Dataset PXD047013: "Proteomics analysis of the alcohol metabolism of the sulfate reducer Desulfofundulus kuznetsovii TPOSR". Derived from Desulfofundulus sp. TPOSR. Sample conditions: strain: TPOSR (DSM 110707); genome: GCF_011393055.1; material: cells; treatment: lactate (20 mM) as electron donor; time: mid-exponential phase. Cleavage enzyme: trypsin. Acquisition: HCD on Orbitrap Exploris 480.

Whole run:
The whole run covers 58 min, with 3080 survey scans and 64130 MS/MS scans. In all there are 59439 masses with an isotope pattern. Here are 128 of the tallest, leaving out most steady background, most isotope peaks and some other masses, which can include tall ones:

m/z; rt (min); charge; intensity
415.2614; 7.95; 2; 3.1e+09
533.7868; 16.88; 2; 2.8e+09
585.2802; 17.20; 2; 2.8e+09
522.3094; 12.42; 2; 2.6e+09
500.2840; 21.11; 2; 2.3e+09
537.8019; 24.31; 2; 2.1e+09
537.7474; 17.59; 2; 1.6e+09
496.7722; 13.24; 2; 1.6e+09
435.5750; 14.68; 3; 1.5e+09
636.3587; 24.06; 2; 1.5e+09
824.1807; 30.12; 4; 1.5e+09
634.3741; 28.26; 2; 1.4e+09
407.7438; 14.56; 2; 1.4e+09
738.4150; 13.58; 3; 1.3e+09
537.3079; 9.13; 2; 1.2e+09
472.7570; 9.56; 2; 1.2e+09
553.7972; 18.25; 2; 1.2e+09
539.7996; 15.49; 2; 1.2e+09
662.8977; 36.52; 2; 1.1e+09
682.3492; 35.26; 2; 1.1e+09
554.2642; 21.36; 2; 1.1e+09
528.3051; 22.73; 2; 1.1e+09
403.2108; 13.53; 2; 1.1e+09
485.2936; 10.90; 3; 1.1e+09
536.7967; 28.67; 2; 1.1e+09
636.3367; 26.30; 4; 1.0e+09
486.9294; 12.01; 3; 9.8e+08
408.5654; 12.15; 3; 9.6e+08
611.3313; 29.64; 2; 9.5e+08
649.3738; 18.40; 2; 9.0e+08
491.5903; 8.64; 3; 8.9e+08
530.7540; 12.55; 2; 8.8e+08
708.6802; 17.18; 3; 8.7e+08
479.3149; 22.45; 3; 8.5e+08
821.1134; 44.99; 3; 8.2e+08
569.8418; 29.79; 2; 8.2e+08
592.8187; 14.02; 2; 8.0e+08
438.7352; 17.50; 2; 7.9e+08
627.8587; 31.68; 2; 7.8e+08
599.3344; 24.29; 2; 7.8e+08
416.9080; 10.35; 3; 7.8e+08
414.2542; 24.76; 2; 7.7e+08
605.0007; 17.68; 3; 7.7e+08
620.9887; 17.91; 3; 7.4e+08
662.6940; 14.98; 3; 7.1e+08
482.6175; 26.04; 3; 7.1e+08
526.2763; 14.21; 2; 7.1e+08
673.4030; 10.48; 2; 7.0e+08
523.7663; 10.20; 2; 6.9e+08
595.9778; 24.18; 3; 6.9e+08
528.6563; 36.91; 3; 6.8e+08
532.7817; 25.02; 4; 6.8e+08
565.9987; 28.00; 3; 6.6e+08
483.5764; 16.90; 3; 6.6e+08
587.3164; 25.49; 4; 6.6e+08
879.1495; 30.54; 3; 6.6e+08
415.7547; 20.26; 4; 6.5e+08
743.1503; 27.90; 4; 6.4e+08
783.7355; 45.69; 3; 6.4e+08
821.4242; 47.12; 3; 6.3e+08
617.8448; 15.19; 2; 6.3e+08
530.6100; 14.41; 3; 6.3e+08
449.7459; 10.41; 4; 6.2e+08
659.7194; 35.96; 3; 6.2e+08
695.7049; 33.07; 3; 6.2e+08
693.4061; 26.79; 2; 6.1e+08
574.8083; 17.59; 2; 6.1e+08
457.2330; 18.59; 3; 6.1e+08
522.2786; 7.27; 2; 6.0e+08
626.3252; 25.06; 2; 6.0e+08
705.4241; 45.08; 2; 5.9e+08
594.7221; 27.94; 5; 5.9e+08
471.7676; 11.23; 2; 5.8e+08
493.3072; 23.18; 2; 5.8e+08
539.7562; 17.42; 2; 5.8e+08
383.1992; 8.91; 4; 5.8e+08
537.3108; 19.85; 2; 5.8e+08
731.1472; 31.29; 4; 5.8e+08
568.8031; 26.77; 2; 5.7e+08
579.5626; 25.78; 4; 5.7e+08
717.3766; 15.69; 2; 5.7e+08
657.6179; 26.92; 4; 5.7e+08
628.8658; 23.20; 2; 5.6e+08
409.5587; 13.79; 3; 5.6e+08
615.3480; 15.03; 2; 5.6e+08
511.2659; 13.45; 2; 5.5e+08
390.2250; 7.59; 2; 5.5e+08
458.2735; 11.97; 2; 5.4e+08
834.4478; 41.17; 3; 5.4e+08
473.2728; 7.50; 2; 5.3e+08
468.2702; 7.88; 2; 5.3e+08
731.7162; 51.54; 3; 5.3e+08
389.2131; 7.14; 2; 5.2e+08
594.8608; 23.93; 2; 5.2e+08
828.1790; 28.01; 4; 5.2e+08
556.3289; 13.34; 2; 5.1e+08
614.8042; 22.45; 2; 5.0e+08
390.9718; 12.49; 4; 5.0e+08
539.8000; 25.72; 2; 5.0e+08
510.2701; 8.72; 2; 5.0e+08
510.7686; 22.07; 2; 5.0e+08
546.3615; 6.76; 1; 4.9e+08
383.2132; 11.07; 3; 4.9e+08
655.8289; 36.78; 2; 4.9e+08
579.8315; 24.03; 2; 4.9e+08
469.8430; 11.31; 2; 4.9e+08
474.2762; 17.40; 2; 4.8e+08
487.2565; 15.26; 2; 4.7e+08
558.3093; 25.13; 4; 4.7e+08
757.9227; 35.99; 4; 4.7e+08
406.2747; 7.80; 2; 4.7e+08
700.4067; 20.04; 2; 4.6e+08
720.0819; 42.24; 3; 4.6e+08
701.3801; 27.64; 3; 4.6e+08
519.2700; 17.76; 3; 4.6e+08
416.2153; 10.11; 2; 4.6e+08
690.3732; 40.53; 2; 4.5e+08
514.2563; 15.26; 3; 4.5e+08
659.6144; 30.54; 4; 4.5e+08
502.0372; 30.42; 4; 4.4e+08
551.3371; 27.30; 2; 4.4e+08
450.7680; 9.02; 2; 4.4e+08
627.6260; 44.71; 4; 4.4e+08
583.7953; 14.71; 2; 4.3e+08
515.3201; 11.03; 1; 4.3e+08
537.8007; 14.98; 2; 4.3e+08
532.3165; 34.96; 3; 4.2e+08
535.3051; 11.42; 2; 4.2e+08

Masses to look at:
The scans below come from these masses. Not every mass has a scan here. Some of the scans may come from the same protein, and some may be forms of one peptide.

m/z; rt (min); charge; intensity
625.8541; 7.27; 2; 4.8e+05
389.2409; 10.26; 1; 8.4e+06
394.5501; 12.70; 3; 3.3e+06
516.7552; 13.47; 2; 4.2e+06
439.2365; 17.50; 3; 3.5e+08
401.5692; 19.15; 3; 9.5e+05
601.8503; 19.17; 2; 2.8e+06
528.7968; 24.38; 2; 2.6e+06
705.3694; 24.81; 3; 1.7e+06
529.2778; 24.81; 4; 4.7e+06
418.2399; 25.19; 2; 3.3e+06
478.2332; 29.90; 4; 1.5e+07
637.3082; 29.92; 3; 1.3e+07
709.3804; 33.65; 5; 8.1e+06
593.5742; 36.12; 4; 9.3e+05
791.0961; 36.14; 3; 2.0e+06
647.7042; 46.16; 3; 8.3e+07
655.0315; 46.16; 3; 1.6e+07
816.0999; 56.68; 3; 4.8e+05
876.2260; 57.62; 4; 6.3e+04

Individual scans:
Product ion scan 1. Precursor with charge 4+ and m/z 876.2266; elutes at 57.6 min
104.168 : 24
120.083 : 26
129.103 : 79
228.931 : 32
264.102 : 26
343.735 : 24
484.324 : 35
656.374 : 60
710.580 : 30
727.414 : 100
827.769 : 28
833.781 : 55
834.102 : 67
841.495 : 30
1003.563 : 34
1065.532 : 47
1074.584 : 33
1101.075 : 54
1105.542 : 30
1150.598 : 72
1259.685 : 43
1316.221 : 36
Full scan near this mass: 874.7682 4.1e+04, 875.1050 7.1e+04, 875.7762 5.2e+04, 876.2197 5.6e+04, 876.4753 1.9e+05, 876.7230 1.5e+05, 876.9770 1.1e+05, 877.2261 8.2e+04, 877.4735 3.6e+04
Labelled peaks: [(484.324, "y4"), (656.374, "y6"), (727.414, "y7"), (1003.563, "y9"), (1074.584, "y10"), (1065.532, "b18 2+"), (1101.075, "b19 2+"), (1150.598, "b20 2+"), (833.781, "b22 3+"), (120.083, "Imm-F")]
ID: ADIAFIGTWRDEIRIDQEAVKAYIAGDIVPR
Chance of being right: 0.90
From: Dissimilatory sulfite reductase alpha subunit (SAMN02745219_00872, A0A1M6D9M2, Desulfofundulus thermosubterraneus)

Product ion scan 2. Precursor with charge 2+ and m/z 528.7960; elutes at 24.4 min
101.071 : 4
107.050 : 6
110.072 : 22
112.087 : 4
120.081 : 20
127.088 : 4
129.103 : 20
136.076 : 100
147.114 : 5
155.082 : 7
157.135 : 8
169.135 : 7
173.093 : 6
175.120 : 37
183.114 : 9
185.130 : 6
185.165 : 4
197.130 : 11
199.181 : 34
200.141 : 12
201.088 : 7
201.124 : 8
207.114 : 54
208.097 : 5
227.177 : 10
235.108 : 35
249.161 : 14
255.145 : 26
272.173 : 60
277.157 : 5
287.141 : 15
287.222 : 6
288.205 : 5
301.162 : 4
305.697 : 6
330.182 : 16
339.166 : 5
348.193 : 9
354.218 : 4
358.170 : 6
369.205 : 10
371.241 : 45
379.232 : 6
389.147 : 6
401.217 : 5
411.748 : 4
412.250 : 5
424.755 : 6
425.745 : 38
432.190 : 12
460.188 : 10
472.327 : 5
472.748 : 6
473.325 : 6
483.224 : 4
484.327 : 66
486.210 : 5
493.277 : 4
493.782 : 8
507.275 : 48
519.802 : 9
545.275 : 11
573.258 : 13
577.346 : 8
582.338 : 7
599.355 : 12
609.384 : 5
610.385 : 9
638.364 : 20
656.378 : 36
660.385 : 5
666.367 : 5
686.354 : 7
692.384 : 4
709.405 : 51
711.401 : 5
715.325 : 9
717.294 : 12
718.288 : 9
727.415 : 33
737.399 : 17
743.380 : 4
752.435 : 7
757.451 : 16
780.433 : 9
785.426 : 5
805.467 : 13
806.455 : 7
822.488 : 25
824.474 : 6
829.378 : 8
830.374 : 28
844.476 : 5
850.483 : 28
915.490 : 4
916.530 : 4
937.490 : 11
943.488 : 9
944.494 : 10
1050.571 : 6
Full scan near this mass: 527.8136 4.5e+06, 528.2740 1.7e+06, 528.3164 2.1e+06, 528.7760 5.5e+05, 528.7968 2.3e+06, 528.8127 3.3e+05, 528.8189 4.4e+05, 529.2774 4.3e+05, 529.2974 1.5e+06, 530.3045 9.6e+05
Labelled peaks: none
ID: not identified

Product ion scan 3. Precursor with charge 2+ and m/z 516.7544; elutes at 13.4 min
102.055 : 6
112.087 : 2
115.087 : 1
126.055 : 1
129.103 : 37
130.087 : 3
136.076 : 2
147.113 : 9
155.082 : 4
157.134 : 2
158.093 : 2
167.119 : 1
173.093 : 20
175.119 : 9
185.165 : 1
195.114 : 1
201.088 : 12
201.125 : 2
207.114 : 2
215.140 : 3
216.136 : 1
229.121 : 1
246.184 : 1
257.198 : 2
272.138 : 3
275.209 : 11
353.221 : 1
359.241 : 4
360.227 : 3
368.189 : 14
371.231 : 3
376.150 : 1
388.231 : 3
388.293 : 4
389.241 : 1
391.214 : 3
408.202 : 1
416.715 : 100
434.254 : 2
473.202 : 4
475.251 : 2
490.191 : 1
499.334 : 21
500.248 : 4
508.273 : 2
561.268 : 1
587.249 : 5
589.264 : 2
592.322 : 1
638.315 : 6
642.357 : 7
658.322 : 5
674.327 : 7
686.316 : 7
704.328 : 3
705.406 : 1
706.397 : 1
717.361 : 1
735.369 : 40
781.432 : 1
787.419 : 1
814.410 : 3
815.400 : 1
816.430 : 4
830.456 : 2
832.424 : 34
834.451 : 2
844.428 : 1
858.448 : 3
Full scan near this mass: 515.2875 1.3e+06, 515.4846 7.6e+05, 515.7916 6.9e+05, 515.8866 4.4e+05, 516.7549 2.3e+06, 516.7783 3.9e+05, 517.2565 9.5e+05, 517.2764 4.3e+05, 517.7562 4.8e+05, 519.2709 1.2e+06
Labelled peaks: [(147.113, "y1"), (246.184, "y2"), (360.227, "y3"), (475.251, "y4"), (638.315, "y5"), (735.369, "y6"), (368.189, "y6 2+"), (832.424, "y7"), (416.715, "y7 2+"), (201.088, "b2"), (129.103, "y1-H2O"), (130.087, "y1-NH3"), (717.361, "y6-H2O"), (814.410, "y7-H2O"), (815.400, "y7-NH3"), (408.202, "y7-NH3 2+"), (173.093, "a2"), (167.119, "int PP-CO"), (195.114, "int PP"), (376.150, "int PYD"), (473.202, "int PPYD"), (587.249, "int PPYDN"), (589.264, "int PYDNV"), (686.316, "int PPYDNV"), (102.055, "Imm-E"), (136.076, "Imm-Y")]
ID: AEPPYDNVK
Chance of being right: 0.99
From: Dissimilatory sulfite reductase alpha subunit (SAMN02745219_00872, A0A1M6D9M2, Desulfofundulus thermosubterraneus)

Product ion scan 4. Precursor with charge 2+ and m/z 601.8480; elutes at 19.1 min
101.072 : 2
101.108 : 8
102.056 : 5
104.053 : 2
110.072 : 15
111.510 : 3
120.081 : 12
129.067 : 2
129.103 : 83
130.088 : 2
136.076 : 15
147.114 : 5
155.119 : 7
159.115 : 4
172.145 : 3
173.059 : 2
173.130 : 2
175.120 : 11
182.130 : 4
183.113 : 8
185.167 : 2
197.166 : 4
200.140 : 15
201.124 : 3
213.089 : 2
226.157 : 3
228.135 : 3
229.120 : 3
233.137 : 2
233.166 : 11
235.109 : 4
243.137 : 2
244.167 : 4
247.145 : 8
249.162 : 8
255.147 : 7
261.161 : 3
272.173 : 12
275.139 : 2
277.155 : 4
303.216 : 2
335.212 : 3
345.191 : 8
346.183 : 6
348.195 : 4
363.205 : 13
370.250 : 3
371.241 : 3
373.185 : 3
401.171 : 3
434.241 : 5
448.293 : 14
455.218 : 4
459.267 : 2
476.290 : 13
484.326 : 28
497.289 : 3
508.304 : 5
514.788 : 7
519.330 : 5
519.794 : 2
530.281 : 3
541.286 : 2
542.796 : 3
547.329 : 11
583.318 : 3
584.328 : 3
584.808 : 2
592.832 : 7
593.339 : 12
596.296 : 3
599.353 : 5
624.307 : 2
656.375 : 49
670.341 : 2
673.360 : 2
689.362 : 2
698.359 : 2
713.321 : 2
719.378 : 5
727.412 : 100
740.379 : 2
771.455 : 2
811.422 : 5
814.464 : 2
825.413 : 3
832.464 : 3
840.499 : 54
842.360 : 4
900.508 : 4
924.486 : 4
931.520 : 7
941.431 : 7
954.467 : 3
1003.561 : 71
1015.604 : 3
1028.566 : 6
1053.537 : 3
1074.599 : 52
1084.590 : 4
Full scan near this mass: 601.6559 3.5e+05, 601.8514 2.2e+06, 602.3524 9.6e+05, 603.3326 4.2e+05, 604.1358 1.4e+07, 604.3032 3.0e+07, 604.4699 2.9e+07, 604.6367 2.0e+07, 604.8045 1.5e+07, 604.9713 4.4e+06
Against scan 1, the neutral mass is about 2299.20 Da lighter. Shared peaks include scan 1's y4, y6, y7, y9 and y10.
Labelled peaks: [(175.120, "y1"), (272.173, "y2"), (371.241, "y3"), (484.326, "y4"), (599.353, "y5"), (656.375, "y6"), (727.412, "y7"), (840.499, "y8"), (1003.561, "y9"), (1074.599, "y10"), (200.140, "b2"), (363.205, "b3"), (476.290, "b4"), (547.329, "b5"), (719.378, "b7"), (832.464, "b8"), (931.520, "b9"), (255.147, "y2-NH3"), (182.130, "b2-H2O"), (183.113, "b2-NH3"), (345.191, "b3-H2O"), (459.267, "b4-NH3"), (101.108, "a1"), (172.145, "a2"), (335.212, "a3"), (448.293, "a4"), (519.330, "a5"), (593.339, "p-NH3 2+"), (101.072, "int AG-CO"), (129.067, "int AG"), (201.124, "int DI-CO"), (229.120, "int DI"), (235.109, "int AY"), (249.162, "int YI-CO"), (277.155, "int YI"), (348.195, "int AYI"), (136.076, "Imm-Y")]
ID: KAYIAGDIVPR
Chance of being right: 0.99
From: Dissimilatory sulfite reductase alpha subunit (SAMN02745219_00872, A0A1M6D9M2, Desulfofundulus thermosubterraneus)

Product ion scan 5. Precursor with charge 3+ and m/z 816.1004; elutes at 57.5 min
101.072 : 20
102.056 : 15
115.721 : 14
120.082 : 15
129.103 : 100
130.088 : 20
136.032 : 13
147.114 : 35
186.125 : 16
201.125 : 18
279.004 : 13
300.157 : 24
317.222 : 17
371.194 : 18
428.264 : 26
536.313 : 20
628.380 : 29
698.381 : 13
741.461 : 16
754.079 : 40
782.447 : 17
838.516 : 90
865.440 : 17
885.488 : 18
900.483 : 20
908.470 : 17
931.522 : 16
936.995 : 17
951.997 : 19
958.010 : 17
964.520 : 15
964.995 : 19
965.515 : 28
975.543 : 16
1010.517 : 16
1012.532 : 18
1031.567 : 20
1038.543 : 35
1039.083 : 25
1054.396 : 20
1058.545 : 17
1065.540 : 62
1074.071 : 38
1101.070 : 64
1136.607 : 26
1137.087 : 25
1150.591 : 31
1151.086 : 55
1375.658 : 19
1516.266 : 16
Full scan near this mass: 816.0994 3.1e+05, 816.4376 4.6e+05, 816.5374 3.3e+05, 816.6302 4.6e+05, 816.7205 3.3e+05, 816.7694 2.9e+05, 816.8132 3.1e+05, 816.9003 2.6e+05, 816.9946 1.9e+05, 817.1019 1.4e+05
Relative to scan 1, the neutral mass is about 1055.60 Da lighter. Recurring here: scan 1's b18 2+, b19 2+ and b20 2+.
Labelled peaks: [(147.114, "y1"), (317.222, "y3"), (536.313, "y9 2+"), (908.470, "y15 2+"), (1038.543, "y17 2+"), (1074.071, "y18 2+"), (754.079, "y19 3+"), (300.157, "b3"), (371.194, "b4"), (1375.658, "b12"), (936.995, "b16 2+"), (1065.540, "b18 2+"), (1101.070, "b19 2+"), (1150.591, "b20 2+"), (129.103, "y1-H2O"), (130.088, "y1-NH3"), (101.072, "Imm-Q"), (102.056, "Imm-E"), (120.082, "Imm-F"), (1151.086, "b20 2+ isotope")]
ID: ADIAFIGTWRDEIRIDQEAVK
Chance of being right: 0.90
From: Dissimilatory sulfite reductase alpha subunit (SAMN02745219_00872, A0A1M6D9M2, Desulfofundulus thermosubterraneus)

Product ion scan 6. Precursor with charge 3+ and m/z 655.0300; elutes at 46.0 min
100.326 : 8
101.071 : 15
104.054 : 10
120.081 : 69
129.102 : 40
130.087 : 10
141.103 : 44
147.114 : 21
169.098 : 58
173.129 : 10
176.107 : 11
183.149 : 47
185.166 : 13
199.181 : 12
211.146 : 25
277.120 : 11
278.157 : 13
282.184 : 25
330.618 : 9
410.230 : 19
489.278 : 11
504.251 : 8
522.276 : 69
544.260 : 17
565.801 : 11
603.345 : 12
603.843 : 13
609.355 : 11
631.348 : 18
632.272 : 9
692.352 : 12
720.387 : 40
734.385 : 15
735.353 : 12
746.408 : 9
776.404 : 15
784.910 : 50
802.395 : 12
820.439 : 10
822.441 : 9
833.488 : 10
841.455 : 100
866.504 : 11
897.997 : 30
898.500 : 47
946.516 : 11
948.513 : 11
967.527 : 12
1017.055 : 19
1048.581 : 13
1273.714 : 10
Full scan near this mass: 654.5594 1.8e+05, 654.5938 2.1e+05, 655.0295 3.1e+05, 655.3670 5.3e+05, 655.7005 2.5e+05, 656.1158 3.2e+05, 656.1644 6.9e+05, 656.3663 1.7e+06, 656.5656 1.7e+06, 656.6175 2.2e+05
Labelled peaks: [(147.114, "y1"), (489.278, "y8 2+"), (1048.581, "y9"), (784.910, "y14 2+"), (841.455, "y15 2+"), (897.997, "y16 2+"), (946.516, "y17 2+"), (631.348, "y17 3+"), (169.098, "b2"), (282.184, "b3"), (802.395, "b8"), (129.102, "y1-H2O"), (130.087, "y1-NH3"), (277.120, "y2-NH3"), (776.404, "y14-NH3 2+"), (141.103, "a2"), (183.149, "int PI-CO"), (211.146, "int PI"), (101.071, "Imm-Q"), (104.054, "Imm-M"), (120.081, "Imm-F"), (898.500, "y16 2+ isotope")]
ID: APILEGAQIAQVIVPFM[Oxidation]K plus a sodium ion in place of a proton (+21.982 Da), site not determined
Chance of being right: 0.25
Other contenders: APILEGAQIAQVIVP[Oxidation]FMK plus a sodium ion in place of a proton (+21.982 Da), site not determined 0.15; another sequence or form 0.60
From: Dissimilatory sulfite reductase alpha subunit (SAMN02745219_00872, A0A1M6D9M2, Desulfofundulus thermosubterraneus), if the peptide is right

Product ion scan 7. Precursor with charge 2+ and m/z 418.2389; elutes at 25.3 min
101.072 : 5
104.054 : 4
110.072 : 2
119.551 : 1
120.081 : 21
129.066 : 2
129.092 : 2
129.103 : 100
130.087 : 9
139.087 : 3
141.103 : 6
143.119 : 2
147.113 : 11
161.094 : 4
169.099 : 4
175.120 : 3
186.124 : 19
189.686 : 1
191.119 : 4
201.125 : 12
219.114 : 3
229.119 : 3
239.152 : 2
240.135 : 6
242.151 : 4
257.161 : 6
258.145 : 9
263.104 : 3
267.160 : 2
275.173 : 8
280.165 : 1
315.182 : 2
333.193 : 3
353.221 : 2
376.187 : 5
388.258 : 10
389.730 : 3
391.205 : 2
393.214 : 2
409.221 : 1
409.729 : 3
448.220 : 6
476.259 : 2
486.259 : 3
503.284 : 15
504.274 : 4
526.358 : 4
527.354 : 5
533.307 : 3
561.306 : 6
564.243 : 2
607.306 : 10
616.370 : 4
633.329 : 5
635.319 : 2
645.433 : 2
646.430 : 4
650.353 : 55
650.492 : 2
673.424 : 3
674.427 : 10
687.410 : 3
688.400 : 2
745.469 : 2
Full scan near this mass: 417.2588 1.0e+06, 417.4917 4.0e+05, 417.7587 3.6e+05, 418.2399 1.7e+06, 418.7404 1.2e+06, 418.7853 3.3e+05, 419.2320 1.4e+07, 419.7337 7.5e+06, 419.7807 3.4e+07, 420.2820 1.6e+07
Labelled peaks: [(147.113, "y1"), (275.173, "y2"), (388.258, "y3"), (503.284, "y4"), (650.353, "y5"), (389.730, "y6 2+"), (186.124, "b2"), (333.193, "b3"), (448.220, "b4"), (561.306, "b5"), (129.103, "y1-H2O"), (130.087, "y1-NH3"), (257.161, "y2-H2O"), (258.145, "y2-NH3"), (486.259, "y4-NH3"), (633.329, "y5-NH3"), (169.099, "b2-NH3"), (315.182, "b3-H2O"), (533.307, "a5"), (409.729, "p-NH3 2+"), (201.125, "int DI-CO"), (229.119, "int DI"), (242.151, "int IQ"), (263.104, "int FD"), (376.187, "int FDI"), (101.072, "Imm-Q"), (120.081, "Imm-F")]
ID: GKFDIQK
Chance of being right: 0.99
From: Dissimilatory sulfite reductase alpha subunit (SAMN02745219_00872, A0A1M6D9M2, Desulfofundulus thermosubterraneus)

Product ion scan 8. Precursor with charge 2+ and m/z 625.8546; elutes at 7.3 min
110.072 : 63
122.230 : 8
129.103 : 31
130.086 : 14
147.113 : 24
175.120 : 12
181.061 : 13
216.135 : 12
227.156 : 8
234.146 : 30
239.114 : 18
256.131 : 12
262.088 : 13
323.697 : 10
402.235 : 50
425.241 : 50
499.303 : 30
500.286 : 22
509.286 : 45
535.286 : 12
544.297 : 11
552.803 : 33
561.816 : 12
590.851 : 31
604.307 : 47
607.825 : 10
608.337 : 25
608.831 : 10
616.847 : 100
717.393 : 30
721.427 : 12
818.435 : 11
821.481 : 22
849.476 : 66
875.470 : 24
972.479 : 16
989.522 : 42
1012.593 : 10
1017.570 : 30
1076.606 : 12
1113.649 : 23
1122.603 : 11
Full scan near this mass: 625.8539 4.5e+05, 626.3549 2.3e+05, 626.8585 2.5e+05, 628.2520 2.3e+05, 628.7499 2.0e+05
Labelled peaks: [(147.113, "y1"), (234.146, "y2"), (402.235, "y4"), (1012.593, "y9"), (1113.649, "y10"), (239.114, "b2"), (721.427, "b6"), (849.476, "b7"), (425.241, "b7 2+"), (1017.570, "b9"), (509.286, "b9 2+"), (552.803, "b10 2+"), (129.103, "y1-H2O"), (130.086, "y1-NH3"), (216.135, "y2-H2O"), (500.286, "b9-H2O 2+"), (544.297, "b10-NH3 2+"), (821.481, "a7"), (616.847, "p-H2O 2+"), (256.131, "int PAS"), (110.072, "Imm-H")]
ID: HTIRVNQPASK
Chance of being right: 0.99
From: Dissimilatory sulfite reductase alpha subunit (SAMN02745219_00872, A0A1M6D9M2, Desulfofundulus thermosubterraneus)

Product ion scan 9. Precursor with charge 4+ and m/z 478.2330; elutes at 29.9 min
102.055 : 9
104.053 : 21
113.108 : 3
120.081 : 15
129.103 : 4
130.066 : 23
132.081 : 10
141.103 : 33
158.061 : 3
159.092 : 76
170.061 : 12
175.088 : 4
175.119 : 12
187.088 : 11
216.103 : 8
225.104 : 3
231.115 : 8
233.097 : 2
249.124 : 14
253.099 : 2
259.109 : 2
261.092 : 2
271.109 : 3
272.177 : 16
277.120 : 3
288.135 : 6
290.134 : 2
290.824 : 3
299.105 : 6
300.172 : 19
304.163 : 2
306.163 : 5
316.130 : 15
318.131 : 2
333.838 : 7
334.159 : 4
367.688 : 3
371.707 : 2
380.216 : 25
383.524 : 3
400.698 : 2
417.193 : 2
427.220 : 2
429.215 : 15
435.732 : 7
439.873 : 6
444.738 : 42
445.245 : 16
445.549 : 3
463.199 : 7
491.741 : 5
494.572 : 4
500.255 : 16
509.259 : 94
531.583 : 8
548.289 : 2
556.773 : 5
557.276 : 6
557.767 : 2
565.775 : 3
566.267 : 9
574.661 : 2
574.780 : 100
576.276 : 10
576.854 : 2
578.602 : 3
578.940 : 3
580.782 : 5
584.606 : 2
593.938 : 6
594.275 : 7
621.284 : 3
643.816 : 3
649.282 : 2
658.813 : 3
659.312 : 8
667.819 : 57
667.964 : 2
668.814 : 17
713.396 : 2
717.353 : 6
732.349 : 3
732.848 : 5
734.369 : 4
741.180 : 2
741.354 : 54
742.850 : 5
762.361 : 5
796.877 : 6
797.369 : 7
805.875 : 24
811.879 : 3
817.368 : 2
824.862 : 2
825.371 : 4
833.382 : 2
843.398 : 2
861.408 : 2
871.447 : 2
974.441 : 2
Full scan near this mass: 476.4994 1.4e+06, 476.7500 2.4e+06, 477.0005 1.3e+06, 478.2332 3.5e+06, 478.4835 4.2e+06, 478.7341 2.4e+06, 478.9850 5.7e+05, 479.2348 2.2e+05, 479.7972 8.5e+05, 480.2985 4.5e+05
Labelled peaks: [(175.119, "y1"), (304.163, "y2"), (380.216, "y6 2+"), (444.738, "y7 2+"), (509.259, "y8 2+"), (574.780, "y9 2+"), (383.524, "y9 3+"), (667.819, "y10 2+"), (445.549, "y10 3+"), (741.354, "y11 2+"), (494.572, "y11 3+"), (805.875, "y12 2+"), (300.172, "b2"), (429.215, "b3"), (762.361, "b5"), (668.814, "b10 2+"), (557.276, "y4-NH3"), (371.707, "y6-NH3 2+"), (871.447, "y7-NH3"), (435.732, "y7-H2O 2+"), (500.255, "y8-H2O 2+"), (565.775, "y9-H2O 2+"), (566.267, "y9-NH3 2+"), (658.813, "y10-H2O 2+"), (659.312, "y10-NH3 2+"), (732.349, "y11-H2O 2+"), (732.848, "y11-NH3 2+"), (796.877, "y12-H2O 2+"), (797.369, "y12-NH3 2+"), (272.177, "a2"), (734.369, "a5"), (233.097, "int ME-CO"), (249.124, "int EF-CO"), (259.109, "int EF-H2O"), (261.092, "int ME"), (277.120, "int EF"), (288.135, "int WE-CO"), (290.134, "int WM-CO"), (306.163, "int FW-CO"), (316.130, "int WE"), (318.131, "int WM"), (334.159, "int FW"), (463.199, "int WEF"), (649.282, "int WEFW"), (102.055, "Imm-E"), (104.053, "Imm-M"), (120.081, "Imm-F"), (159.092, "Imm-W")]
ID: IWEFWMEEGKNRER
Chance of being right: 0.99
From: Dissimilatory sulfite reductase alpha subunit (SAMN02745219_00872, A0A1M6D9M2, Desulfofundulus thermosubterraneus)

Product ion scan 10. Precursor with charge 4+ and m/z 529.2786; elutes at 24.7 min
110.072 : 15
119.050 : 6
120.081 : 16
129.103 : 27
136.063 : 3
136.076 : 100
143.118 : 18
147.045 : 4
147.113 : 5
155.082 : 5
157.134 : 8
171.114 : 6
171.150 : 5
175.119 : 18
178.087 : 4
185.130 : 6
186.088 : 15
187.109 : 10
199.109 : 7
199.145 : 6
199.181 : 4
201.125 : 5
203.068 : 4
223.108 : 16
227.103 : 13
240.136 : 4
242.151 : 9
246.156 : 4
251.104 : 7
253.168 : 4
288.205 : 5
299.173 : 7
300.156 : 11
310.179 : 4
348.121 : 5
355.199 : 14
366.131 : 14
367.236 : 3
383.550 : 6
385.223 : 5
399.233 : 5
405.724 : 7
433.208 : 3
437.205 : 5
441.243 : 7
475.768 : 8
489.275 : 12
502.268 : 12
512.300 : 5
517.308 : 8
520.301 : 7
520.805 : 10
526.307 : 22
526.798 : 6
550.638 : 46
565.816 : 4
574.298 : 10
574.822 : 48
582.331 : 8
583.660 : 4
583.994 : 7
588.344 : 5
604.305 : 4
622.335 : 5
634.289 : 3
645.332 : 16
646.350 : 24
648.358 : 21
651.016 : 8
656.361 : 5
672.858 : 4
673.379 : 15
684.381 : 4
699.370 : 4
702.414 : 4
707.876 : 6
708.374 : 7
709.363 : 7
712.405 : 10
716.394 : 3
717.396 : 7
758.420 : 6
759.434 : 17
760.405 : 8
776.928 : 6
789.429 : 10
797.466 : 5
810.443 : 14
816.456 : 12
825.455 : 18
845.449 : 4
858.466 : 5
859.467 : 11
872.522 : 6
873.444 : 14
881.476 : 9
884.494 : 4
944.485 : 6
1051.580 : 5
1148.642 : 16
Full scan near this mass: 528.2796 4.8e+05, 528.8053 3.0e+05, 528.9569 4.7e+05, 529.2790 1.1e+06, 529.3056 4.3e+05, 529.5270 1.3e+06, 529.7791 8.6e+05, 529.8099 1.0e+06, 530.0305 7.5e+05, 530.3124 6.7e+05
Labelled peaks: [(175.119, "y1"), (288.205, "y2"), (526.307, "y4"), (673.379, "y5"), (810.443, "y6"), (405.724, "y6 2+"), (881.476, "y7"), (441.243, "y7 2+"), (1051.580, "y9"), (1148.642, "y10"), (574.822, "y10 2+"), (383.550, "y10 3+"), (648.358, "y11 2+"), (712.405, "y12 2+"), (776.928, "y13 2+"), (825.455, "y14 2+"), (550.638, "y14 3+"), (583.660, "y15 3+"), (651.016, "y17 3+"), (251.104, "b2"), (366.131, "b3"), (656.361, "y5-NH3"), (489.275, "y8-NH3 2+"), (565.816, "y10-H2O 2+"), (816.456, "y14-H2O 2+"), (348.121, "b3-H2O"), (223.108, "a2"), (143.118, "int GI-CO"), (155.082, "int PG"), (157.134, "int IA-CO"), (171.114, "int GI"), (185.130, "int IA"), (199.109, "int PE-CO"), (203.068, "int SD"), (227.103, "int PE"), (242.151, "int GIA"), (355.199, "int PEK"), (502.268, "int PEKF"), (110.072, "Imm-H"), (120.081, "Imm-F"), (136.076, "Imm-Y"), (583.994, "y15 3+ isotope")]
ID: YSDVPEKFPGIAHFHTIR
Chance of being right: 0.99
From: Dissimilatory sulfite reductase alpha subunit (SAMN02745219_00872, A0A1M6D9M2, Desulfofundulus thermosubterraneus)
Another precursor seems to contribute: LRDWLISR, charge 2, m/z 529.81; its peaks: b3 385.223, b5 684.381, y6 789.429, b6 797.466

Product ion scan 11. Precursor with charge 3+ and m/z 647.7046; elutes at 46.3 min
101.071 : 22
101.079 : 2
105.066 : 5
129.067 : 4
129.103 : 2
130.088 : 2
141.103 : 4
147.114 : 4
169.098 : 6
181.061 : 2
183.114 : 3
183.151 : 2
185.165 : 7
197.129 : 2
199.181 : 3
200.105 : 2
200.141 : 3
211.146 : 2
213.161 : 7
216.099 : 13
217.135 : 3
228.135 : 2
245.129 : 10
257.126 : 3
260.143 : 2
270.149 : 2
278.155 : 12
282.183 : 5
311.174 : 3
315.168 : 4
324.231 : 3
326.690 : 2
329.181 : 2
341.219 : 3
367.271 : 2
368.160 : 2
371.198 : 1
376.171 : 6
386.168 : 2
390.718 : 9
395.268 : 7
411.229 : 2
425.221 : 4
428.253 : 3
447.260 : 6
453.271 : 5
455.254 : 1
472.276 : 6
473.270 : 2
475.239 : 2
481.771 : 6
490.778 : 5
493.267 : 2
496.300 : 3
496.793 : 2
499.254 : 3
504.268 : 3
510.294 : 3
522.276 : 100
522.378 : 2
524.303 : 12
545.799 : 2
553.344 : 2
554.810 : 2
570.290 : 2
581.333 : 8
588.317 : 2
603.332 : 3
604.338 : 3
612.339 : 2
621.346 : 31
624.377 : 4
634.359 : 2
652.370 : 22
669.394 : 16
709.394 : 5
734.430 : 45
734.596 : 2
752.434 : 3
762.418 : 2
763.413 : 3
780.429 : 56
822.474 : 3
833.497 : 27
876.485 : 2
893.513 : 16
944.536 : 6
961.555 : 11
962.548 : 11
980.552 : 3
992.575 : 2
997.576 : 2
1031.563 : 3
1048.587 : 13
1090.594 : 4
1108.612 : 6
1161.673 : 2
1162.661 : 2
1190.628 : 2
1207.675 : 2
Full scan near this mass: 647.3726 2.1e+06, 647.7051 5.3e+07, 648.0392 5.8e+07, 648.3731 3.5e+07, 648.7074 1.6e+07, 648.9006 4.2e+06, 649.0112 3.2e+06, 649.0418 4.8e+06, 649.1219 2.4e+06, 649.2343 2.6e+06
Labelled peaks: [(147.114, "y1"), (1048.587, "y9"), (1161.673, "y10"), (709.394, "y13 2+"), (169.098, "b2"), (282.183, "b3"), (395.268, "b4"), (581.333, "b6"), (652.370, "b7"), (780.429, "b8"), (893.513, "b9"), (129.103, "y1-H2O"), (130.088, "y1-NH3"), (1031.563, "y9-NH3"), (634.359, "b7-H2O"), (762.418, "b8-H2O"), (876.485, "b9-NH3"), (141.103, "a2"), (367.271, "a4"), (624.377, "a7"), (752.434, "a8"), (257.126, "int GAQ"), (324.231, "int PIL"), (341.219, "int QVI"), (386.168, "int EGAQ"), (453.271, "int PILE"), (510.294, "int PILEG"), (101.071, "Imm-Q")]
ID: APILEGAQIAQVIVPFM[Oxidation]K
Chance of being right: 0.45
Other contenders: AP[Oxidation]ILEGAQIAQVIVPFMK 0.30; APILEGAQIAQVIVP[Oxidation]FMK 0.15
From: Dissimilatory sulfite reductase alpha subunit (SAMN02745219_00872, A0A1M6D9M2, Desulfofundulus thermosubterraneus)

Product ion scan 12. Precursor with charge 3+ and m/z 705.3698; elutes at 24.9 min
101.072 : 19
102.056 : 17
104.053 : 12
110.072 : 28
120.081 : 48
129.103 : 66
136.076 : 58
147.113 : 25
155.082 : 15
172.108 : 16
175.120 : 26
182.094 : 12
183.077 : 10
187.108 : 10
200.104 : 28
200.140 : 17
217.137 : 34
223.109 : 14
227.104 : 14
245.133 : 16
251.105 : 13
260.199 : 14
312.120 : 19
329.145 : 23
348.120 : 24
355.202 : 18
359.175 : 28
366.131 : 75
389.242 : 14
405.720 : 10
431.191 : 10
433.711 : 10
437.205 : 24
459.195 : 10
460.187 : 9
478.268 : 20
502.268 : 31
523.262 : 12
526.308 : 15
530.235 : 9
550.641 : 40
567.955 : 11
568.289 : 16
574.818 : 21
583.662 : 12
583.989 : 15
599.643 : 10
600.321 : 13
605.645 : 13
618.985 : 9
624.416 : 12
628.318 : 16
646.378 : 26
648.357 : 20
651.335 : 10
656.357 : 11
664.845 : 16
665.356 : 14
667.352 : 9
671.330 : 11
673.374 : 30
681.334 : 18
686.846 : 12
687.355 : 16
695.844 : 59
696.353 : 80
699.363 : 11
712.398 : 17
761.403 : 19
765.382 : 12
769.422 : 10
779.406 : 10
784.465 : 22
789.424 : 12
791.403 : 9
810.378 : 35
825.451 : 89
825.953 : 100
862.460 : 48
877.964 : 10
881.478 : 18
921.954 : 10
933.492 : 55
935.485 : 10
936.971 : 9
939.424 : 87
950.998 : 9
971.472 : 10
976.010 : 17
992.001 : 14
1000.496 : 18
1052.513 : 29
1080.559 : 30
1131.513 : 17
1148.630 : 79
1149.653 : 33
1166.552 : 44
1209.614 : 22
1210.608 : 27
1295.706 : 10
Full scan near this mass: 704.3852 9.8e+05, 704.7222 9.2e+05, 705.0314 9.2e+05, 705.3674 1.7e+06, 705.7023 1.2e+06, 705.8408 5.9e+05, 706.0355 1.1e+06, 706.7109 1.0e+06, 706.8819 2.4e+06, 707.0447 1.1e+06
The same neutral mass as scan 10, in a different charge state and at about the same time. The peaks in common include scan 10's y6 2+, y7, y10, y10 2+, y11 2+, y12 2+, y14 2+ and y15 3+.
Labelled peaks: [(175.120, "y1"), (526.308, "y4"), (673.374, "y5"), (405.720, "y6 2+"), (881.478, "y7"), (1148.630, "y10"), (574.818, "y10 2+"), (1295.706, "y11"), (648.357, "y11 2+"), (712.398, "y12 2+"), (825.451, "y14 2+"), (583.662, "y15 3+"), (976.010, "y17 2+"), (251.105, "b2"), (366.131, "b3"), (656.357, "y5-NH3"), (348.120, "b3-H2O"), (523.262, "b9-H2O 2+"), (223.109, "a2"), (699.363, "p-H2O 3+"), (502.268, "int PEKF"), (102.056, "Imm-E"), (110.072, "Imm-H"), (120.081, "Imm-F"), (136.076, "Imm-Y"), (825.953, "y14 2+ isotope")]
ID: YSDVPEKFPGIAHFHTIR
Chance of being right: 0.99
From: Dissimilatory sulfite reductase alpha subunit (SAMN02745219_00872, A0A1M6D9M2, Desulfofundulus thermosubterraneus)
Another precursor seems to contribute: QAEFATDSGIEIK, charge 2, m/z 704.85; its peaks: y1 147.113, b2 200.104, y2 260.199, b3 329.145, y3 389.242, y6 646.378, y7 761.403, y9 933.492, y10 1080.559

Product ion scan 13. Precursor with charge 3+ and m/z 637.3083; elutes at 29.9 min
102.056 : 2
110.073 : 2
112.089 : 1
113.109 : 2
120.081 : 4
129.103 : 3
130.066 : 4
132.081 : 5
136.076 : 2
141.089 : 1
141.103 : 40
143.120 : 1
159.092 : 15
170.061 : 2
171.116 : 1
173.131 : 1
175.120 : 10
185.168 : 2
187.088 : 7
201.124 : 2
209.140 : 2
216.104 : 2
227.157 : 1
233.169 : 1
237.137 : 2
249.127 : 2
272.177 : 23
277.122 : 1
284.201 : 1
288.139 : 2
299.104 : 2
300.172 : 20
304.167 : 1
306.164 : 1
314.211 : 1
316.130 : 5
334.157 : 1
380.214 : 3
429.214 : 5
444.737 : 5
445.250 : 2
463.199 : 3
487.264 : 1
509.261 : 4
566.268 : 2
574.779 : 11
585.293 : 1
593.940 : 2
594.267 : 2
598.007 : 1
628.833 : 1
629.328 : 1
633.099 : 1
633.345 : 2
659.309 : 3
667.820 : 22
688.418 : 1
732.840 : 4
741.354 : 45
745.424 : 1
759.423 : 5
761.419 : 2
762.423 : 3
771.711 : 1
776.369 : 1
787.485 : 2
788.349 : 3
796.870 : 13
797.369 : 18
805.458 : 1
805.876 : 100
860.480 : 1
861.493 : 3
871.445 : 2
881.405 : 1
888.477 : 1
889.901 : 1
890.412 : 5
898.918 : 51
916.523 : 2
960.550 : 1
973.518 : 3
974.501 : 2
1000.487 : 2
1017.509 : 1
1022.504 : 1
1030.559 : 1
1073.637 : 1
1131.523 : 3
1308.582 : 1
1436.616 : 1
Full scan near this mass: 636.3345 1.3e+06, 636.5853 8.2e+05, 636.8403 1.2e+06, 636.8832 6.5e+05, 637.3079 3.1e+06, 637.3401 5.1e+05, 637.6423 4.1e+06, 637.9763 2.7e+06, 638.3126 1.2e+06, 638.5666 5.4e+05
The same neutral mass as scan 9, at another charge and at about the same time. Recurring here: that scan's y1, y6 2+, y7 2+, y8 2+, y9 2+, y10 2+, y11 2+ and y12 2+.
Labelled peaks: [(175.120, "y1"), (759.423, "y6"), (380.214, "y6 2+"), (888.477, "y7"), (444.737, "y7 2+"), (1017.509, "y8"), (509.261, "y8 2+"), (574.779, "y9 2+"), (667.820, "y10 2+"), (741.354, "y11 2+"), (805.876, "y12 2+"), (898.918, "y13 2+"), (300.172, "b2"), (429.214, "b3"), (871.445, "y7-NH3"), (1000.487, "y8-NH3"), (1131.523, "y9-NH3"), (566.268, "y9-NH3 2+"), (659.309, "y10-NH3 2+"), (732.840, "y11-NH3 2+"), (796.870, "y12-H2O 2+"), (797.369, "y12-NH3 2+"), (889.901, "y13-H2O 2+"), (890.412, "y13-NH3 2+"), (272.177, "a2"), (316.130, "int WE"), (334.157, "int FW"), (463.199, "int WEF"), (102.056, "Imm-E"), (112.089, "Imm-R-NH3"), (120.081, "Imm-F"), (159.092, "Imm-W")]
ID: IWEFWMEEGKNRER
Chance of being right: 0.99
From: Dissimilatory sulfite reductase alpha subunit (SAMN02745219_00872, A0A1M6D9M2, Desulfofundulus thermosubterraneus)

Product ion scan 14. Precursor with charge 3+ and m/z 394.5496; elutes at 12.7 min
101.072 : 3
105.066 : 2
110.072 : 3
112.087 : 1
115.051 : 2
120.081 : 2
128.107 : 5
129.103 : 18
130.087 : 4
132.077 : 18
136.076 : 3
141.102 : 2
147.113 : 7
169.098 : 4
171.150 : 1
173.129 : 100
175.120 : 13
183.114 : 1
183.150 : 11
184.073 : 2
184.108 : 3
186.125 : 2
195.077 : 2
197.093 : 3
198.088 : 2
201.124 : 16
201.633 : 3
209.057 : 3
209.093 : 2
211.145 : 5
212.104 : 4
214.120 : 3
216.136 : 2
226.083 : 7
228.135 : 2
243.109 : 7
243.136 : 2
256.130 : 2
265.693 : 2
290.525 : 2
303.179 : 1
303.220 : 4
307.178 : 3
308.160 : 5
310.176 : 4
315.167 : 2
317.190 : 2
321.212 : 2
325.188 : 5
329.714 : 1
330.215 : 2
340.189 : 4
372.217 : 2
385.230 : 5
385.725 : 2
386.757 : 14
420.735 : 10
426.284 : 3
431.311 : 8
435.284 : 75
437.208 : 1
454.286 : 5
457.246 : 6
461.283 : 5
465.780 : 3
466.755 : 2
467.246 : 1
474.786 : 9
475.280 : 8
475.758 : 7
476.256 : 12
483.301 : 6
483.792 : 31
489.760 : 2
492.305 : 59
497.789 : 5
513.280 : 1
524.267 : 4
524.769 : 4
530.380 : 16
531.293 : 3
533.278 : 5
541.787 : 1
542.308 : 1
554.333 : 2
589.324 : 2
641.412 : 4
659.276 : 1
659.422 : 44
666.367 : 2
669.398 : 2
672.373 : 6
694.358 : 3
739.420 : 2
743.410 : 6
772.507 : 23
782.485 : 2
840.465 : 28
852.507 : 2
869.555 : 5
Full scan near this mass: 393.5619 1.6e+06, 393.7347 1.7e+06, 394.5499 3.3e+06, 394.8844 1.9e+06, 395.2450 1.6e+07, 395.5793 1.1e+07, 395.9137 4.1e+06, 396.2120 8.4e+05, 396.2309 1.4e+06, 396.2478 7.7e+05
Labelled peaks: [(147.113, "y1"), (310.176, "y2"), (457.246, "y3"), (672.373, "y5"), (743.410, "y6"), (840.465, "y7"), (420.735, "y7 2+"), (541.787, "y9 2+"), (214.120, "b2"), (129.103, "y1-H2O"), (130.087, "y1-NH3"), (475.758, "y8-H2O 2+"), (476.256, "y8-NH3 2+"), (533.278, "y9-NH3 2+"), (197.093, "b2-NH3"), (186.125, "a2"), (101.072, "Imm-Q"), (120.081, "Imm-F"), (136.076, "Imm-Y")]
ID: VNQPASKFYK
Chance of being right: 0.90
From: Dissimilatory sulfite reductase alpha subunit (SAMN02745219_00872, A0A1M6D9M2, Desulfofundulus thermosubterraneus)
Another precursor seems to contribute: SINPLEVKKR, charge 3, m/z 395.25; its peaks: y1 175.120, b2 201.124, b3 315.167, y3 431.311, y4 530.380, y5 659.422, y6 772.507, y7 869.555

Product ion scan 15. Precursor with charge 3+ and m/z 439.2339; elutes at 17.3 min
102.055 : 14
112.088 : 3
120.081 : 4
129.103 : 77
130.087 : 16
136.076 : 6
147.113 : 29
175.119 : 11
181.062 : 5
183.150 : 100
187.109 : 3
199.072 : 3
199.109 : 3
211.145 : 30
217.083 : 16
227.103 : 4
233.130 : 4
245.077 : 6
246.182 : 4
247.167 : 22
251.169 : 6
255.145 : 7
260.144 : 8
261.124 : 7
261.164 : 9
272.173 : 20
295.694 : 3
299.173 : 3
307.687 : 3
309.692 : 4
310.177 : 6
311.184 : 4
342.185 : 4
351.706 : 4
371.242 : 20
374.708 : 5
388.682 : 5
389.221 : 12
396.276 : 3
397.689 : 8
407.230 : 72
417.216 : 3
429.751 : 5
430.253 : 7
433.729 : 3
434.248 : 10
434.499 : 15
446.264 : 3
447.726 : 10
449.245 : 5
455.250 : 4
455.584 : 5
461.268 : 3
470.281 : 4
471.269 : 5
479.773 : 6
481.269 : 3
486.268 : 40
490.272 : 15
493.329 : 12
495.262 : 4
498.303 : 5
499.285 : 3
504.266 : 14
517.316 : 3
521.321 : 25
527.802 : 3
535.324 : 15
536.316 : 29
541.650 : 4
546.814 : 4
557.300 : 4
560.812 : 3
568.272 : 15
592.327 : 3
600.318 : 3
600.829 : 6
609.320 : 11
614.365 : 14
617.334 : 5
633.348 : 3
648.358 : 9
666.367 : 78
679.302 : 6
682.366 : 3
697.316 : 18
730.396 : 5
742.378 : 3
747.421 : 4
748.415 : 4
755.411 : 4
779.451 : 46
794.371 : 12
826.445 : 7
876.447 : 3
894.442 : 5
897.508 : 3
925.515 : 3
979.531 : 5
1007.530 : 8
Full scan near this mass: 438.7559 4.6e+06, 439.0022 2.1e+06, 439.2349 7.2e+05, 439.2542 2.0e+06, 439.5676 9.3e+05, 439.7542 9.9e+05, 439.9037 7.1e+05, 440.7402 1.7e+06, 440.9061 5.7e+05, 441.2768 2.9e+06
Labelled peaks: [(147.113, "y1"), (246.182, "y2"), (446.264, "y4"), (479.773, "y8 2+"), (536.316, "y9 2+"), (600.829, "y10 2+"), (245.077, "b2"), (742.378, "b6"), (129.103, "y1-H2O"), (130.087, "y1-NH3"), (557.300, "y5-NH3"), (527.802, "y9-NH3 2+"), (592.327, "y10-NH3 2+"), (217.083, "a2"), (102.055, "Imm-E"), (112.088, "Imm-R-NH3")]
ID: DEIRIDQEAVK
Chance of being right: 0.90
From: Dissimilatory sulfite reductase alpha subunit (SAMN02745219_00872, A0A1M6D9M2, Desulfofundulus thermosubterraneus)

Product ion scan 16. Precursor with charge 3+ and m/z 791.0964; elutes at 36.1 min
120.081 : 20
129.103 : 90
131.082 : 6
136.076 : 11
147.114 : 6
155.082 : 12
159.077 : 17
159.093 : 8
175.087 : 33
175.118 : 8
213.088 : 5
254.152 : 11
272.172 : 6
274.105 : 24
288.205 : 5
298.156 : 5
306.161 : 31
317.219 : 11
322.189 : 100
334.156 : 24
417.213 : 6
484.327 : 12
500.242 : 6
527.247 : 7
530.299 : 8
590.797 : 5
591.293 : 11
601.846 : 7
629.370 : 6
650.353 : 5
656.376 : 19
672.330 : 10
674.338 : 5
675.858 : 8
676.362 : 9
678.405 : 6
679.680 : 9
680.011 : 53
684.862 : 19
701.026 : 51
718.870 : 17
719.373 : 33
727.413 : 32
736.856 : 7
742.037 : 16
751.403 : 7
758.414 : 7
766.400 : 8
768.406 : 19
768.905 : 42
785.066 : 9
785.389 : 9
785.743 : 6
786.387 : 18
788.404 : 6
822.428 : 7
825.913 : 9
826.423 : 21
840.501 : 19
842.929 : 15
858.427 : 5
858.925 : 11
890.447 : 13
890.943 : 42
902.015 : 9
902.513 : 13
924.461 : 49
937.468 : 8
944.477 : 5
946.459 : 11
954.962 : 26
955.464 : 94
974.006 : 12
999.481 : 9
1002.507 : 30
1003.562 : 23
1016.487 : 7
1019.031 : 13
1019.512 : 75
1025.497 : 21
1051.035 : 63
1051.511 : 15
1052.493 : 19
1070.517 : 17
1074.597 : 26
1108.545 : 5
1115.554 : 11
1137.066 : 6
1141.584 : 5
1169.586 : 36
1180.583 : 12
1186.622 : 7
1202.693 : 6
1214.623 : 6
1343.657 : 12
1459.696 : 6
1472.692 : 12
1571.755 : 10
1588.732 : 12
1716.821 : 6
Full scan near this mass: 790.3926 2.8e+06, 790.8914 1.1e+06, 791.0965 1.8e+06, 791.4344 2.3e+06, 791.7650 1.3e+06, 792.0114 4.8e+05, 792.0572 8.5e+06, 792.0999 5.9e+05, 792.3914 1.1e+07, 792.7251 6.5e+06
Compared with scan 1, the neutral mass is about 1130.61 Da lighter. The peaks in common include scan 1's y4, y6, y7, y9 and y10.
Labelled peaks: [(175.118, "y1"), (272.172, "y2"), (484.327, "y4"), (656.376, "y6"), (727.413, "y7"), (840.501, "y8"), (1003.562, "y9"), (1074.597, "y10"), (1202.693, "y11"), (601.846, "y11 2+"), (999.481, "b8"), (500.242, "b8 2+"), (1070.517, "b9"), (1169.586, "b10"), (684.862, "b12 2+"), (766.400, "b13 2+"), (944.477, "b17 2+"), (1052.493, "b9-H2O"), (527.247, "b9-NH3 2+"), (675.858, "b12-H2O 2+"), (1141.584, "a10"), (136.076, "Imm-Y"), (676.362, "b12-H2O 2+ isotope")]
ID: DEIRIDQEAVKAYIAGDIVPR
Chance of being right: 0.99
From: Dissimilatory sulfite reductase alpha subunit (SAMN02745219_00872, A0A1M6D9M2, Desulfofundulus thermosubterraneus)

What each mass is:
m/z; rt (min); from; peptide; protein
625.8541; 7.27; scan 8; HTIRVNQPASK; Dissimilatory sulfite reductase alpha subunit (A0A1M6D9M2)
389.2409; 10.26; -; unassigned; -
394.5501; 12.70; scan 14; VNQPASKFYK; Dissimilatory sulfite reductase alpha subunit (A0A1M6D9M2)
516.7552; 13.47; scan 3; AEPPYDNVK; Dissimilatory sulfite reductase alpha subunit (A0A1M6D9M2)
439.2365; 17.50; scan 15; DEIRIDQEAVK; Dissimilatory sulfite reductase alpha subunit (A0A1M6D9M2)
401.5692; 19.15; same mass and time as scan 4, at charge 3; KAYIAGDIVPR; Dissimilatory sulfite reductase alpha subunit (A0A1M6D9M2)
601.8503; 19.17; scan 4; KAYIAGDIVPR; Dissimilatory sulfite reductase alpha subunit (A0A1M6D9M2)
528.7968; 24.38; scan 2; unassigned; -
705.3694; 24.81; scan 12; YSDVPEKFPGIAHFHTIR; Dissimilatory sulfite reductase alpha subunit (A0A1M6D9M2)
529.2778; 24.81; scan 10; YSDVPEKFPGIAHFHTIR; Dissimilatory sulfite reductase alpha subunit (A0A1M6D9M2)
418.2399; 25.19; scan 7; GKFDIQK; Dissimilatory sulfite reductase alpha subunit (A0A1M6D9M2)
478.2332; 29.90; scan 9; IWEFWMEEGKNRER; Dissimilatory sulfite reductase alpha subunit (A0A1M6D9M2)
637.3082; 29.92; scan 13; IWEFWMEEGKNRER; Dissimilatory sulfite reductase alpha subunit (A0A1M6D9M2)
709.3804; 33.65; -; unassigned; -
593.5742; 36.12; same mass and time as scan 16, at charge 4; DEIRIDQEAVKAYIAGDIVPR; Dissimilatory sulfite reductase alpha subunit (A0A1M6D9M2)
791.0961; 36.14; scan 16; DEIRIDQEAVKAYIAGDIVPR; Dissimilatory sulfite reductase alpha subunit (A0A1M6D9M2)
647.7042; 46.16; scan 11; APILEGAQIAQVIVPFM[Oxidation]K (site uncertain); Dissimilatory sulfite reductase alpha subunit (A0A1M6D9M2)
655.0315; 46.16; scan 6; APILEGAQIAQVIVPFM[Oxidation]K, carrying a sodium ion in place of a proton (+21.982 Da) at an undetermined site (only a guess); Dissimilatory sulfite reductase alpha subunit (A0A1M6D9M2), if the peptide is right
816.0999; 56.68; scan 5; ADIAFIGTWRDEIRIDQEAVK; Dissimilatory sulfite reductase alpha subunit (A0A1M6D9M2)
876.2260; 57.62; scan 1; ADIAFIGTWRDEIRIDQEAVKAYIAGDIVPR; Dissimilatory sulfite reductase alpha subunit (A0A1M6D9M2)

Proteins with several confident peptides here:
- Scans 1, 3, 4, 5, 7, 8, 9, 10, 11, 12, 13, 14, 15 and 16: 12 peptides of Dissimilatory sulfite reductase alpha subunit (SAMN02745219_00872, A0A1M6D9M2, Desulfofundulus thermosubterraneus). These scans cover residues 118-145, 266-296, 306-312, 367-393 and 399-412 of its 471 residues. Scan 6 may belong here too.